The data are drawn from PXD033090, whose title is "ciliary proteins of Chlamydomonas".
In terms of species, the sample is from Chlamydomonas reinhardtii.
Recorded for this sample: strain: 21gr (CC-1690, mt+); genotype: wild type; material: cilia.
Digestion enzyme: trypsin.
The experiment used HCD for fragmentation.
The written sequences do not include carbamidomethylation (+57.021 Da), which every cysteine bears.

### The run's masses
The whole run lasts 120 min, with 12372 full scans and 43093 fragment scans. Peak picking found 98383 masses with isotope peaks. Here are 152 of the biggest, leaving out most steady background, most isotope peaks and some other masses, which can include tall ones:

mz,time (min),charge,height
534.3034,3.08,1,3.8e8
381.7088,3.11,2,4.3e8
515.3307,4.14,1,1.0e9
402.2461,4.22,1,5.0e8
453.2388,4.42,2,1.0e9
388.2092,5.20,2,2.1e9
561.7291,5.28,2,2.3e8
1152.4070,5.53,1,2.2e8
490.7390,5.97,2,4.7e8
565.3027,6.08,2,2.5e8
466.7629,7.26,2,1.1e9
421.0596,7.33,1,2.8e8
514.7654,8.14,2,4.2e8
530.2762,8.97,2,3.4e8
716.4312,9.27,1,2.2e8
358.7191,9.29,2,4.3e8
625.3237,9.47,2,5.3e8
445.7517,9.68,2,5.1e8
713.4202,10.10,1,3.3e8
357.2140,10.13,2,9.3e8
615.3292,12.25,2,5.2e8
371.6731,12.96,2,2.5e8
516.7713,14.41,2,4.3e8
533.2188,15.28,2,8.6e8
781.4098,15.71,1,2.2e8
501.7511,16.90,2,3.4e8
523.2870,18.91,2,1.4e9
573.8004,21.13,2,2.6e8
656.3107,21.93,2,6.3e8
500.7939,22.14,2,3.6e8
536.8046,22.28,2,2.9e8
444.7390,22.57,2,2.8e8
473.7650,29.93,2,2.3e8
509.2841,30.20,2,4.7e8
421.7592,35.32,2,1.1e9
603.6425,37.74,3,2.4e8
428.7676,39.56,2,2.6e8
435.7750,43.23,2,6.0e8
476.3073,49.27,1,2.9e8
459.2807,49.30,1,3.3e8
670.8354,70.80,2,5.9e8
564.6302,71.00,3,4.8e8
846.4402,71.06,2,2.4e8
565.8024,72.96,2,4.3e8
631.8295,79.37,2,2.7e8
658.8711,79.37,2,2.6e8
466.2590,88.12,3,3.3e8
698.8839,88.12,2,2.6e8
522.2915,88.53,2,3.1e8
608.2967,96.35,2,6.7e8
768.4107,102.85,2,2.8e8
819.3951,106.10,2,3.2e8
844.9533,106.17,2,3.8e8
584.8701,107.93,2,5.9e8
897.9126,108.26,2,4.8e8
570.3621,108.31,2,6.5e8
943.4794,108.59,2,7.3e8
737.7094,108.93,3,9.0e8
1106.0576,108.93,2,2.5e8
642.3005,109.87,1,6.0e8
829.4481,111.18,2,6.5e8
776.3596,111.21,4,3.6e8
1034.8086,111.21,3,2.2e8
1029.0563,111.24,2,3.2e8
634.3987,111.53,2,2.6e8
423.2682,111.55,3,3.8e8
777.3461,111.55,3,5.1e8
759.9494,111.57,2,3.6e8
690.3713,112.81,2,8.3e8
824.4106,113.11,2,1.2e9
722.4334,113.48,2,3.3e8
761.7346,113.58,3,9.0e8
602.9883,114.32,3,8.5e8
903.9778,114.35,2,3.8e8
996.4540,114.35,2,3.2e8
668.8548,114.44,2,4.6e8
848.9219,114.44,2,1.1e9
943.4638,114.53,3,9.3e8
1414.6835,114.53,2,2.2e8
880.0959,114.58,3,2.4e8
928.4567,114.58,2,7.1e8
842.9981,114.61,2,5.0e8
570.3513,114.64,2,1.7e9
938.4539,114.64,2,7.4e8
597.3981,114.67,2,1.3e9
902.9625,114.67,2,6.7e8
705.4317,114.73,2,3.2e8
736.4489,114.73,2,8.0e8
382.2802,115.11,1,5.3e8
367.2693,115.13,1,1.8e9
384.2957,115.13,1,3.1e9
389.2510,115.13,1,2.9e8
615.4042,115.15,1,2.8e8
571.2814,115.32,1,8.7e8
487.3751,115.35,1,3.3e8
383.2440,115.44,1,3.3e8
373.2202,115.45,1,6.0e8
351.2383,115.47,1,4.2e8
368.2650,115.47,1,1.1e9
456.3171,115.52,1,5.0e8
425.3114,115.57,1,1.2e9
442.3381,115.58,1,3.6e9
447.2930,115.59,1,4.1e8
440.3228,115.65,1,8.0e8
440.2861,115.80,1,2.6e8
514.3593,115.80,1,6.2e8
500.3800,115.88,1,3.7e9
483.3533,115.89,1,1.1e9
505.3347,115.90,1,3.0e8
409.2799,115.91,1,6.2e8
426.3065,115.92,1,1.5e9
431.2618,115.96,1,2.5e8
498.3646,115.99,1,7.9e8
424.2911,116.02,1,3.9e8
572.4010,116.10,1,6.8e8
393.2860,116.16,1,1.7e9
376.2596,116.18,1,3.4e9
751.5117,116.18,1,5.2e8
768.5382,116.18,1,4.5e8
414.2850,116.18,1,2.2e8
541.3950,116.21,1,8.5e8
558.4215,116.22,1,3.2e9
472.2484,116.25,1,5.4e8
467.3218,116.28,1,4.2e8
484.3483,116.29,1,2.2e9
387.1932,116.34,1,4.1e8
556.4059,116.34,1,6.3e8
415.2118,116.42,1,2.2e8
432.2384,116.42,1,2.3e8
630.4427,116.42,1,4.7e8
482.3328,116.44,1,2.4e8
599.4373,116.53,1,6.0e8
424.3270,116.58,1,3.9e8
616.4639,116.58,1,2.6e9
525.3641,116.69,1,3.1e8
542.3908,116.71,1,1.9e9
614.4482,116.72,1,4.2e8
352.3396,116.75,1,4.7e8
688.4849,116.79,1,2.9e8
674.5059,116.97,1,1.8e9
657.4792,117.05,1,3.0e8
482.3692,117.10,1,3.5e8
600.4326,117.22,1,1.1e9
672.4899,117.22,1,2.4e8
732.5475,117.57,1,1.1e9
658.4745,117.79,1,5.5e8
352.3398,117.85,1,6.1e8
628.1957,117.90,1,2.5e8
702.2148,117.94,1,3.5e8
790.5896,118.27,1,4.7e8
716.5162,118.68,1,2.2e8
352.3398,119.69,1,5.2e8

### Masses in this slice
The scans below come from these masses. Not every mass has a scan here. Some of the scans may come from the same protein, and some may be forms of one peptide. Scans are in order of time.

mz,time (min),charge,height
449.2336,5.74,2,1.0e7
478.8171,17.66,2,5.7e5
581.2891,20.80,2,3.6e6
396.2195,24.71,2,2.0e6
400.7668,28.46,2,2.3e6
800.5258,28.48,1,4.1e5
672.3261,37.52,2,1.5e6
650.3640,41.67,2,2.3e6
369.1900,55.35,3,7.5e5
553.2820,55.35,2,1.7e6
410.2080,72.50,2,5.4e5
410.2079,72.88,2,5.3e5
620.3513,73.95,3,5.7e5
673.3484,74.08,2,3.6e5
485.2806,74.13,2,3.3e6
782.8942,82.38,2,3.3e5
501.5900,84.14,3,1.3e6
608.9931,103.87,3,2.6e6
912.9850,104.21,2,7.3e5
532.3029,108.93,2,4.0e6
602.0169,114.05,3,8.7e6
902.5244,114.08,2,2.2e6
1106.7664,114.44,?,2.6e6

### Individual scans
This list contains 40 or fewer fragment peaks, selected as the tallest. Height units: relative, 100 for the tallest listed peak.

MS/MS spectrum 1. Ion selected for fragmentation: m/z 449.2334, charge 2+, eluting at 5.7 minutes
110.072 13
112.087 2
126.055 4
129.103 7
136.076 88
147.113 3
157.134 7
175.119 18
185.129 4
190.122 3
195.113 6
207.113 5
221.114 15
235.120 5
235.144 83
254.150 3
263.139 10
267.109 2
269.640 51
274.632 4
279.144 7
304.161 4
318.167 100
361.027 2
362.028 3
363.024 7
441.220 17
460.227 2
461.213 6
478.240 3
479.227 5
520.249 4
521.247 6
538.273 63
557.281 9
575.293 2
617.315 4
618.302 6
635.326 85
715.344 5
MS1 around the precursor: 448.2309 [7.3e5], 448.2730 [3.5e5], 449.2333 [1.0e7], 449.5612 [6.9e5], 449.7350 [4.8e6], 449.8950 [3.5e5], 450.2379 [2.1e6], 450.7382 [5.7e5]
Best match: YVPPHER, probability 0.99
From: Cilia- and flagella-associated protein 65 (CFAP65, A8JFU2)
Matched peaks:
  318.167 y5++
  136.076 imm Y
  635.326 y5
  235.144 a2
  538.273 y4
  269.640 y4++
  175.119 y1
  441.220 y3
  110.072 imm H
  263.139 b2
  521.247 y4-NH3
  618.302 y5-NH3
  461.213 internal PPHE
  195.113 internal PP
  235.120 internal PH
  304.161 y2
  617.315 y5-H2O
  267.109 internal HE
  112.087 imm R-NH3

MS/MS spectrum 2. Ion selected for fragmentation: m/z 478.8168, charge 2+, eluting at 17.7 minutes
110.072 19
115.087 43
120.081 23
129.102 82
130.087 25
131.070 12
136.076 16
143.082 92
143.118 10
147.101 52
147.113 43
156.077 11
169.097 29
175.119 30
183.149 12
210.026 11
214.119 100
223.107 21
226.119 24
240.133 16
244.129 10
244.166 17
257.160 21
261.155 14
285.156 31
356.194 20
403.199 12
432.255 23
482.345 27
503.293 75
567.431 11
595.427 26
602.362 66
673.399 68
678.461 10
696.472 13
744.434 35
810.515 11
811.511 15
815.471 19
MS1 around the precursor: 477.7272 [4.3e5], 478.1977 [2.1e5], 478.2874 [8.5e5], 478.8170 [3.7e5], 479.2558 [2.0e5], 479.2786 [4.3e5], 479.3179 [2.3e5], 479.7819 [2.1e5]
Best match: RIIVLTNK, probability 0.90
From: Cilia- and flagella-associated protein 65 (CFAP65, A8JFU2)
Matched peaks:
  129.102 y1-H2O
  147.113 y1
  482.345 b4
  595.427 b5
  130.087 y1-NH3
  261.155 y2
  696.472 b6
  567.431 a5
  810.515 b7
  678.461 b6-H2O
  244.129 y2-NH3

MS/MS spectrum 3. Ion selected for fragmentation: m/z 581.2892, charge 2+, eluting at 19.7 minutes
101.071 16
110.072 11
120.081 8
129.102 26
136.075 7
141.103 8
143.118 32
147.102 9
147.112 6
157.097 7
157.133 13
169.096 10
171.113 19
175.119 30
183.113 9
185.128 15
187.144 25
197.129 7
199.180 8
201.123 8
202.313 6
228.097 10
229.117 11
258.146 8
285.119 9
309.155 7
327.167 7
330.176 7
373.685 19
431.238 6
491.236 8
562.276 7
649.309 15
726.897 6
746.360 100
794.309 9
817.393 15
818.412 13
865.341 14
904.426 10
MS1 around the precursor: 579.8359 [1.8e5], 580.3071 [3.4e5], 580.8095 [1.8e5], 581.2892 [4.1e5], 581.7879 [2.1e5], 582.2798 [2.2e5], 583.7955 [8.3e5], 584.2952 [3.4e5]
Best match: GLSSAPSAGMAGR, probability 0.99
From: Cilia- and flagella-associated protein 65 (CFAP65, A8JFU2)
Matched peaks:
  746.360 y8
  143.118 a2
  175.119 y1
  373.685 y8++
  171.113 b2
  817.393 y9
  649.309 y7
  904.426 y10
  169.096 internal AP
  183.113 internal LS-H2O
  258.146 b3
  141.103 internal AP-CO
  201.123 internal LS
  491.236 y5
  327.167 b4-H2O
  562.276 y6

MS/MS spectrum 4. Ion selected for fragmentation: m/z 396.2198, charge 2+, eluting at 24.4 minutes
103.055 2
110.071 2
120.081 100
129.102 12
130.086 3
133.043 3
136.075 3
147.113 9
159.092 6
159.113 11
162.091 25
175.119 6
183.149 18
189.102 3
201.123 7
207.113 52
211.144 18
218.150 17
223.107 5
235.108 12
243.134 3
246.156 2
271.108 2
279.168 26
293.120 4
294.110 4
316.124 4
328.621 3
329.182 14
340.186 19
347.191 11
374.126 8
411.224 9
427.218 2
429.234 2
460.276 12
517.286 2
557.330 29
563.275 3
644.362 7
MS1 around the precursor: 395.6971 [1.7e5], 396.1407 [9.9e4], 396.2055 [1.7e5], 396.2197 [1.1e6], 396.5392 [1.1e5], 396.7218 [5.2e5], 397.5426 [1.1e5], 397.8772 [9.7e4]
Best match: FSPLEAK, probability 0.99
From: Cilia- and flagella-associated protein 65 (CFAP65, A8JFU2)
Matched peaks:
  120.081 imm F
  207.113 a2
  557.330 y5
  279.168 y5++
  340.186 internal PLE
  183.149 internal PL-CO
  211.144 internal PL
  218.150 y2
  329.182 y3-H2O
  460.276 y4
  129.102 y1-H2O
  235.108 b2
  347.191 y3
  147.113 y1
  411.224 internal PLEA
  201.123 y2-NH3
  644.362 y6
  243.134 internal LE
  130.086 y1-NH3
  427.218 internal SPLE

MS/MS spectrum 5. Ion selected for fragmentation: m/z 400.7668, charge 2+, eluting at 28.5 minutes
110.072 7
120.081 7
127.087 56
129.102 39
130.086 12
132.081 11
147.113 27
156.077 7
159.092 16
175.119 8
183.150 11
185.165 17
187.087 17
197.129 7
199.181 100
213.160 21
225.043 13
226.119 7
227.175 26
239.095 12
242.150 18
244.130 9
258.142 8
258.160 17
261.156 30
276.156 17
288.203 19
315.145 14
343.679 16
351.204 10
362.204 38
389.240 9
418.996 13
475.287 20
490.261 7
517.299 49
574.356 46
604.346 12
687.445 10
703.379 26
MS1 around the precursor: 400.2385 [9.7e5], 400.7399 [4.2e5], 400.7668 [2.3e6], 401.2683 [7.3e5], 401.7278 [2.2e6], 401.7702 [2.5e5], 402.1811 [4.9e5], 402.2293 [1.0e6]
Best match: IIVLTNK, probability 0.99
From: Cilia- and flagella-associated protein 65 (CFAP65, A8JFU2)
Matched peaks:
  199.181 a2
  574.356 y5
  129.102 y1-H2O
  362.204 y3
  261.156 y2
  147.113 y1
  227.175 b2
  475.287 y4
  130.086 y1-NH3
  687.445 y6
  244.130 y2-NH3

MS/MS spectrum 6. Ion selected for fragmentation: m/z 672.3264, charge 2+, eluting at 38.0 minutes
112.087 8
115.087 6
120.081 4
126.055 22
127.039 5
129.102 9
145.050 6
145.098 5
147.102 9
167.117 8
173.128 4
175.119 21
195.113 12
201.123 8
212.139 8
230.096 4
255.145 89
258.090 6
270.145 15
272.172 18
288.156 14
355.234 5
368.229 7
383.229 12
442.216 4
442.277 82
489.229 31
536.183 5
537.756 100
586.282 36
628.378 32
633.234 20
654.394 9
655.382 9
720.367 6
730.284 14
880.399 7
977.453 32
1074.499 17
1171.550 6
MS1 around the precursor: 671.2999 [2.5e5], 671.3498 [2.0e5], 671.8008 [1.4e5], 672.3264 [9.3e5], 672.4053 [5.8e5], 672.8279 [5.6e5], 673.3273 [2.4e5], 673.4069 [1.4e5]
Best match: ATPPPCYDPAVR, probability 0.99
From: Cilia- and flagella-associated protein 65 (CFAP65, A8JFU2)
Matched peaks:
  537.756 y9++
  442.277 y4
  586.282 y10++
  977.453 y8
  489.229 y8++
  175.119 y1
  633.234 internal PPCYD
  1074.499 y9
  270.145 b3
  730.284 internal PPPCYD
  195.113 internal PP
  167.117 internal PP-CO
  112.087 imm R-NH3
  880.399 y7
  720.367 y6
  258.090 internal PC
  1171.550 y10
  145.098 a2
  536.183 internal PCYD
  230.096 internal PC-CO

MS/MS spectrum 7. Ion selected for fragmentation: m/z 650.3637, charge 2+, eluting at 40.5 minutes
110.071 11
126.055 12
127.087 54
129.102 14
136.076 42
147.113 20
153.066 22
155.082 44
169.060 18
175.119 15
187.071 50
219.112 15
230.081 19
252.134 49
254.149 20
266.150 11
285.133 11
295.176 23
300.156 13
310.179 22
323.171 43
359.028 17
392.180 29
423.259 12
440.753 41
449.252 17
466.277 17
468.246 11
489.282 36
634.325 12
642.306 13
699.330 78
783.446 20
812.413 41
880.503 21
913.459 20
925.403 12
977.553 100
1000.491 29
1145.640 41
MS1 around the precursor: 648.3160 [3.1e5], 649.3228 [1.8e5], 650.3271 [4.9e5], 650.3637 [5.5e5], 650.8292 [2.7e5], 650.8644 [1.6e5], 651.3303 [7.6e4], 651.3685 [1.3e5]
Best match: GPPAPPPAVAAAQR, probability 0.90
From: Cilia- and flagella-associated protein 65 (CFAP65, A8JFU2)
Matched peaks:
  977.553 y10
  127.087 a2
  252.134 b3
  155.082 b2
  323.171 b4
  1145.640 y12
  440.753 y9++
  489.282 y10++
  295.176 a4
  880.503 y9
  783.446 y8
  175.119 y1
  266.150 internal PPA
Likely also present: EGLSTLGSSGTYK (2+, m/z 650.33): y1 147.113, b2 187.071, b3 300.156, y2 310.179, y4 468.246, y6 642.306, y7 699.330, y8 812.413, y9 913.459, y10 1000.491

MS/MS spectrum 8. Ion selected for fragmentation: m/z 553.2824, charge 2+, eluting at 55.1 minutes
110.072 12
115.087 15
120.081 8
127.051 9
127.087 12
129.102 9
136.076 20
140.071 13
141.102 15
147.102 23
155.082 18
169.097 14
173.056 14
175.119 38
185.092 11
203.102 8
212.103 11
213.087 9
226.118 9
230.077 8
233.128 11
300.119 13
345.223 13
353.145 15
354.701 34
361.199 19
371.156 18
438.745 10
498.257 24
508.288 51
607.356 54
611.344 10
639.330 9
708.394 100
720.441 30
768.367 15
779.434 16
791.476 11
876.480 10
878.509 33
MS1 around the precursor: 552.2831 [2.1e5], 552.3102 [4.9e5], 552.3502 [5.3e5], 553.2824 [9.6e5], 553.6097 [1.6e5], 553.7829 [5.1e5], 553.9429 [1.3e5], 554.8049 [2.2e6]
Best match: N[Deamidated]GGPAPLHWR, probability 0.98
From: Cilia- and flagella-associated protein 65 (CFAP65, A8JFU2)
Matched peaks:
  708.394 y5
  175.119 y1
  354.701 y5++
  498.257 y3
  361.199 y2
  779.434 y6
  173.056 b2
  110.072 imm H
  212.103 internal GGP
  611.344 y4
  438.745 y7++
  876.480 y7
  226.118 internal GPA
  230.077 b3

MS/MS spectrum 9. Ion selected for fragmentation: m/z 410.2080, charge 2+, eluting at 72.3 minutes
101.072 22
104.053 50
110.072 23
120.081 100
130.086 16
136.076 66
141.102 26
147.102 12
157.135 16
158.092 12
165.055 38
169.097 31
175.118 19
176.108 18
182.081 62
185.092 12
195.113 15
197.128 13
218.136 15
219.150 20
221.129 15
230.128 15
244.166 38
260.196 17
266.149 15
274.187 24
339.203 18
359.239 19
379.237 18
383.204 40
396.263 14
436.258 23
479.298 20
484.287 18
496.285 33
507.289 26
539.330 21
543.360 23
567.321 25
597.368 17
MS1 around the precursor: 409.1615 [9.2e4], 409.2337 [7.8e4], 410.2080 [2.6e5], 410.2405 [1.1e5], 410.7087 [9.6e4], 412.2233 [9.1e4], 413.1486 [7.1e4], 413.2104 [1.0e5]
Best match: APPLQMY, probability 0.95
From: Cilia- and flagella-associated protein 65 (CFAP65, A8JFU2)
Matched peaks:
  136.076 imm Y
  182.081 y1
  104.053 imm M
  169.097 b2
  507.289 b5
  141.102 a2
  436.258 internal PPLQ
  101.072 imm Q
  479.298 a5
  379.237 b4
  339.203 internal PLQ
  266.149 b3

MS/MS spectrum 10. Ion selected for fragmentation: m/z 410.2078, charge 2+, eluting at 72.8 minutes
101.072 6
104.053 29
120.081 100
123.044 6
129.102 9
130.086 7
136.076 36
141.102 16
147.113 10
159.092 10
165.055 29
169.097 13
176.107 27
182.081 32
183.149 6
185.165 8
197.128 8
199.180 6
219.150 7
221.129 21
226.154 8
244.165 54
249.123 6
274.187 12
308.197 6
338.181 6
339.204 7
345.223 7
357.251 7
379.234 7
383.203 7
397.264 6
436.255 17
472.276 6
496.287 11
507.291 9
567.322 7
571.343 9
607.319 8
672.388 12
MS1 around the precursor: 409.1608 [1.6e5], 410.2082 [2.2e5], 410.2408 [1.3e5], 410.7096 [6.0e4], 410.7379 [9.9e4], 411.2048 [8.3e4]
The same precursor as scan 9. Recurring here: that scan's b2, b4, b5 and y1.
Best match: APPLQMY, probability 0.60; or none of these, probability 0.40
From: Cilia- and flagella-associated protein 65 (CFAP65, A8JFU2), if the peptide is right
Matched peaks:
  136.076 imm Y
  182.081 y1
  104.053 imm M
  436.255 internal PPLQ
  141.102 a2
  169.097 b2
  507.291 b5
  379.234 b4
  339.204 internal PLQ
  308.197 internal PPL
  101.072 imm Q

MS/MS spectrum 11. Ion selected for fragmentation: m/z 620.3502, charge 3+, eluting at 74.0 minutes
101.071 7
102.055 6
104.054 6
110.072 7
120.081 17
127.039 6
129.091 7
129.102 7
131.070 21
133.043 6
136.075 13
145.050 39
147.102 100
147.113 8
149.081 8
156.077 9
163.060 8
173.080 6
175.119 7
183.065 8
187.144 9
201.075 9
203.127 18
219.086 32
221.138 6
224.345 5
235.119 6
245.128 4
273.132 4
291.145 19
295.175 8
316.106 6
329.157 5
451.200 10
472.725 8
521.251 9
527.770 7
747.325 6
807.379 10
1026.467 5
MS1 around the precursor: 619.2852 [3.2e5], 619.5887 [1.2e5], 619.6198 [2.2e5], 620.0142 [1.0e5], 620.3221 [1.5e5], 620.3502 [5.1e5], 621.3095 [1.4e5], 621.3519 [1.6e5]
Best match: unidentified

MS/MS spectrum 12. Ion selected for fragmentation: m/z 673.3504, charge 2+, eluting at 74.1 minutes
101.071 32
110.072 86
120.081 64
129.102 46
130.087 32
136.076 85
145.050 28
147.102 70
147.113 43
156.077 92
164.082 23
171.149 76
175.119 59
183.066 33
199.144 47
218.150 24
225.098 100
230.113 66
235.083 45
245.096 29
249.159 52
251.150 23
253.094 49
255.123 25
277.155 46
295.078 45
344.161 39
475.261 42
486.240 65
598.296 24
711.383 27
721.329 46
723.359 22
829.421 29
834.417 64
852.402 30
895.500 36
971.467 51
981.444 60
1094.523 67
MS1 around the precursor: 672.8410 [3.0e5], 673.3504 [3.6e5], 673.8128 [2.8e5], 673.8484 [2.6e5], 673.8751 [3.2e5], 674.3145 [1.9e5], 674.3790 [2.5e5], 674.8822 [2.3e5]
Best match: unidentified

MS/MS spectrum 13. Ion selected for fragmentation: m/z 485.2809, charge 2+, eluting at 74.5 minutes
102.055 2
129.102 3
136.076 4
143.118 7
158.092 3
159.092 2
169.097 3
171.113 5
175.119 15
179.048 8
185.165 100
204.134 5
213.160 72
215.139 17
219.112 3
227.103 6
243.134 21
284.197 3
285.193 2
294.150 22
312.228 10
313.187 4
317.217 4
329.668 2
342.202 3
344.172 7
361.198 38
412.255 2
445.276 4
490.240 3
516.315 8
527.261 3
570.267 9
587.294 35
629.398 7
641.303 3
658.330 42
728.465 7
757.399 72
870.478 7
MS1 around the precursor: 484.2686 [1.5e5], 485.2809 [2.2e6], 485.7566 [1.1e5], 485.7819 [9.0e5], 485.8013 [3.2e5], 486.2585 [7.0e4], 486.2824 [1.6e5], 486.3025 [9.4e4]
Best match: VLVAPEWR, probability 0.99
From: Cilia- and flagella-associated protein 65 (CFAP65, A8JFU2)
Matched peaks:
  185.165 a2
  757.399 y6
  213.160 b2
  658.330 y5
  361.198 y2
  587.294 y4
  294.150 y4++
  175.119 y1
  312.228 b3
  570.267 y4-NH3
  344.172 y2-NH3
  870.478 y7
  143.118 internal VA-CO
  227.103 internal PE
  171.113 internal VA
  490.240 y3
  158.092 y1-NH3
  284.197 internal LVA
  641.303 y5-NH3
  169.097 internal AP
  102.055 imm E
  329.668 y5++
  159.092 imm W

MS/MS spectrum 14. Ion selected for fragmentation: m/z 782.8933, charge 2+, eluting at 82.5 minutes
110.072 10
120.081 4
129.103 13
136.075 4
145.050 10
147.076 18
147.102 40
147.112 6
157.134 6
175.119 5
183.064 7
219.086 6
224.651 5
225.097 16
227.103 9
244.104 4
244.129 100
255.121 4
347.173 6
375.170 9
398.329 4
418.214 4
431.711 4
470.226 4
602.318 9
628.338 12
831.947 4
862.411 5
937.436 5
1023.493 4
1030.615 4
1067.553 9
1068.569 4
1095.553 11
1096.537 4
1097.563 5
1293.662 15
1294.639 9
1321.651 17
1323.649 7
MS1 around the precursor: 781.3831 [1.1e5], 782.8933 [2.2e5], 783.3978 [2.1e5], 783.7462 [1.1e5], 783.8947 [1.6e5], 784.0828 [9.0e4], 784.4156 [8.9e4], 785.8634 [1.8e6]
Best match: LADATRPPSWPEPQ, probability 0.70; or none of these, probability 0.30
From: Cilia- and flagella-associated protein 65 (CFAP65, A8JFU2), if the peptide is right
Matched peaks:
  244.129 y2
  147.076 y1
  1321.651 b12
  1293.662 a12
  628.338 b6
  1095.553 b10
  227.103 y2-NH3
  157.134 a2
  937.436 y8
  470.226 y4

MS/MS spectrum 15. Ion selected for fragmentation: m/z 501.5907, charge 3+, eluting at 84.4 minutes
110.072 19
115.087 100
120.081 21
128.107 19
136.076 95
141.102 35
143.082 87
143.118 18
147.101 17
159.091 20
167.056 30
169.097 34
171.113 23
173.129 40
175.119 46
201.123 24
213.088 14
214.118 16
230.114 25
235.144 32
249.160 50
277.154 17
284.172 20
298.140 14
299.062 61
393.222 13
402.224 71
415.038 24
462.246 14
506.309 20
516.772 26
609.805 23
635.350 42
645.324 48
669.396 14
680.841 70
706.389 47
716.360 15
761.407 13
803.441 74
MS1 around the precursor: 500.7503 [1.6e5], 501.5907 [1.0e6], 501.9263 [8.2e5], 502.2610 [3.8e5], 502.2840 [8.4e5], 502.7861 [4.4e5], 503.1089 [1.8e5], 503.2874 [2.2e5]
Best match: AAAAADRDWITWR, probability 0.99
From: Cilia- and flagella-associated protein 65 (CFAP65, A8JFU2)
Matched peaks:
  115.087 a2
  143.082 b2
  680.841 y11++
  645.324 y10++
  175.119 y1
  516.772 y7++
  609.805 y9++
  159.091 imm W
  214.118 b3
  716.360 y12++
  462.246 y3
  761.407 y5

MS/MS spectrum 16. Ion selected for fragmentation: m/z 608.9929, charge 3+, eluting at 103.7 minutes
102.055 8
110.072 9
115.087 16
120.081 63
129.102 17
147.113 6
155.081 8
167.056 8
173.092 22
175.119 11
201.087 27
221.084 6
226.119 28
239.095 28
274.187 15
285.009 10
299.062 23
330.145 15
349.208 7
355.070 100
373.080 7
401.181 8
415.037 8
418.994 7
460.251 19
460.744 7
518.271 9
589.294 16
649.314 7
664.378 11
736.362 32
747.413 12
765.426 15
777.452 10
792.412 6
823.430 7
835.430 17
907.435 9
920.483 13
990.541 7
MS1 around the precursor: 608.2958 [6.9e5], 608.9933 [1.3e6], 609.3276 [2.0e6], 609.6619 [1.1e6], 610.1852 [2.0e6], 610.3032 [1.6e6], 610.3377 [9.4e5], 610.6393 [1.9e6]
Best match: VSLHAGVTPQVFEGEVR, probability 0.99
From: Cilia- and flagella-associated protein 65 (CFAP65, A8JFU2)
Matched peaks:
  120.081 imm F
  736.362 y6
  460.251 y4
  835.430 y7
  589.294 y5
  765.426 b8
  274.187 y2
  747.413 b8-H2O
  175.119 y1
  664.378 b7
  110.072 imm H
  102.055 imm E
  990.541 b10

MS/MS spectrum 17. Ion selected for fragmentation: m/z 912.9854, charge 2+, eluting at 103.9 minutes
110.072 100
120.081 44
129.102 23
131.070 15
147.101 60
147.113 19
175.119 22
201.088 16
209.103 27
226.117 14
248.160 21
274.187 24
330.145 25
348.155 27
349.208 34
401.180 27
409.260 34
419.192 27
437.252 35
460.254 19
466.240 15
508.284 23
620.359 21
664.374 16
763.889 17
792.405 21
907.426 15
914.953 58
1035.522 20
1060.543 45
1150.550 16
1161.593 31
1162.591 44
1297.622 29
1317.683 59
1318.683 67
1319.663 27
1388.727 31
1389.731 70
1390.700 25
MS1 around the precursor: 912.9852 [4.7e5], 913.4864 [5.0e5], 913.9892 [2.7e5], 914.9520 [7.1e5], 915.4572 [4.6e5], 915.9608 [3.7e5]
The same neutral mass as scan 16, at another charge and at about the same time. Shared peaks include that scan's b7, y1, y2 and y4.
Best match: VSLHAGVTPQVFEGEVR, probability 0.90
From: Cilia- and flagella-associated protein 65 (CFAP65, A8JFU2)
Matched peaks:
  110.072 imm H
  1318.683 y12 M+1
  1317.683 y12
  1060.543 y9
  1162.591 y10 M+1
  120.081 imm F
  437.252 b4
  1388.727 y13
  1161.593 y10
  274.187 y2
  508.284 b5
  175.119 y1
  460.254 y4
  664.374 b7

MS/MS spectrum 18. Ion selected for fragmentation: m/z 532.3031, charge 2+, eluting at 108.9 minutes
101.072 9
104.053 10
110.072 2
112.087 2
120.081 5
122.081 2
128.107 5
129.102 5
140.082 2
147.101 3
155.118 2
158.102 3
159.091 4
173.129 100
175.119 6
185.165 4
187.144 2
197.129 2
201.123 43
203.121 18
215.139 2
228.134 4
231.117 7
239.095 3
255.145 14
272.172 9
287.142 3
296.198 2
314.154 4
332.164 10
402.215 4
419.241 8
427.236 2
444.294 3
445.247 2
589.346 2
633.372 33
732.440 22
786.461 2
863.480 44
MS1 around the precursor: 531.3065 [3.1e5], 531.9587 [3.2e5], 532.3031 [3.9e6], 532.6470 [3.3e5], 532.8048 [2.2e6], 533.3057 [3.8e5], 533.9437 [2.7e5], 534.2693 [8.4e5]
Best match: TVMVTLFPR, probability 0.99
From: Cilia- and flagella-associated protein 65 (CFAP65, A8JFU2)
Matched peaks:
  173.129 a2
  863.480 y7
  201.123 b2
  633.372 y5
  732.440 y6
  203.121 internal VM-CO
  255.145 y2-NH3
  104.053 imm M
  332.164 b3
  272.172 y2
  419.241 y3
  231.117 internal VM
  175.119 y1
  120.081 imm F
  402.215 y3-NH3
  314.154 b3-H2O
  215.139 internal TL
  187.144 internal TL-CO
  112.087 imm R-NH3
  445.247 internal MVTL
  197.129 internal TL-H2O

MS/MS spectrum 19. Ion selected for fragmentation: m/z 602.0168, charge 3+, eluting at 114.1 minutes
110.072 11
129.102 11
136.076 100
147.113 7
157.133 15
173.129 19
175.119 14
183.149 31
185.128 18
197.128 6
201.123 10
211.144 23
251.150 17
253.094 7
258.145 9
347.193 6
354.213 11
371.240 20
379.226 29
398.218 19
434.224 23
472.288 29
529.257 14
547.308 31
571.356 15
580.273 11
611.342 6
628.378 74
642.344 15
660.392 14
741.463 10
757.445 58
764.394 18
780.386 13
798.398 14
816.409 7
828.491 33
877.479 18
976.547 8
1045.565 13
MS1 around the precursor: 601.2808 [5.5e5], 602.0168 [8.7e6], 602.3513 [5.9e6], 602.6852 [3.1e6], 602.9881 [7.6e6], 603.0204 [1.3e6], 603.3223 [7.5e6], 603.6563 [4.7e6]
Best match: LALVDHDLVSLGVTPVR, probability 0.99
From: Cilia- and flagella-associated protein 65 (CFAP65, A8JFU2)
Matched peaks:
  628.378 y6
  828.491 y8
  472.288 y4
  371.240 y3
  764.394 b7
  185.128 b2
  877.479 b8
  571.356 y5
  157.133 a2
  175.119 y1
  1045.565 b10-H2O
  354.213 y3-NH3
  110.072 imm H
  741.463 y7
  258.145 internal SLG
  976.547 b9
Likely also present: IHFMLSSYAPIISAEK (3+, m/z 602.99): y1 147.113, b2 251.150, y3 347.193, b3 398.218, y4 434.224, b4 529.257, y5 547.308, b5 642.344, y6 660.392, y7 757.445, b7 816.409

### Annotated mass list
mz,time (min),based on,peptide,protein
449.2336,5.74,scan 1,YVPPHER,CFAP65
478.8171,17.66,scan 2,RIIVLTNK,CFAP65
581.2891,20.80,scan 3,GLSSAPSAGMAGR,CFAP65
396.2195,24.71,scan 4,FSPLEAK,CFAP65
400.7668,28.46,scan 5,IIVLTNK,CFAP65
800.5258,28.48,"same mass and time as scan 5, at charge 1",IIVLTNK,CFAP65
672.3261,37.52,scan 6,ATPPPCYDPAVR,CFAP65
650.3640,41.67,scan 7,GPPAPPPAVAAAQR,CFAP65
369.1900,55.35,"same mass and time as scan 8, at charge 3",N[Deamidated]GGPAPLHWR,CFAP65
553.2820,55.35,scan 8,N[Deamidated]GGPAPLHWR,CFAP65
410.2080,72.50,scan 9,APPLQMY,CFAP65
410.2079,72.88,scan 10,APPLQMY (uncertain),"CFAP65, if the peptide is right"
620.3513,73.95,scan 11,unassigned,-
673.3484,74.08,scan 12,unassigned,-
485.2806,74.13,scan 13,VLVAPEWR,CFAP65
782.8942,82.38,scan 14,LADATRPPSWPEPQ (uncertain),"CFAP65, if the peptide is right"
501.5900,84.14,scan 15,AAAAADRDWITWR,CFAP65
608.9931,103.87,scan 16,VSLHAGVTPQVFEGEVR,CFAP65
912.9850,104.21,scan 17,VSLHAGVTPQVFEGEVR,CFAP65
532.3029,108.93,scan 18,TVMVTLFPR,CFAP65
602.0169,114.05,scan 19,LALVDHDLVSLGVTPVR,CFAP65
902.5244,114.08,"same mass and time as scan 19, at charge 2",LALVDHDLVSLGVTPVR,CFAP65
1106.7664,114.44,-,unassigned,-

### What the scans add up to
- Scans 1, 2, 3, 4, 5, 6, 7, 8, 9, 13, 15, 16, 17, 18 and 19: 14 peptides of Cilia- and flagella-associated protein 65 (CFAP65, A8JFU2). These scans cover residues 982-990, 1272-1278, 1282-1291, 1332-1338, 1418-1460, 1465-1472, 1551-1567, 1616-1629, 1703-1709, 2007-2018 and 2079-2086 of its 2118 residues. Scans 10 and 14 may belong here too.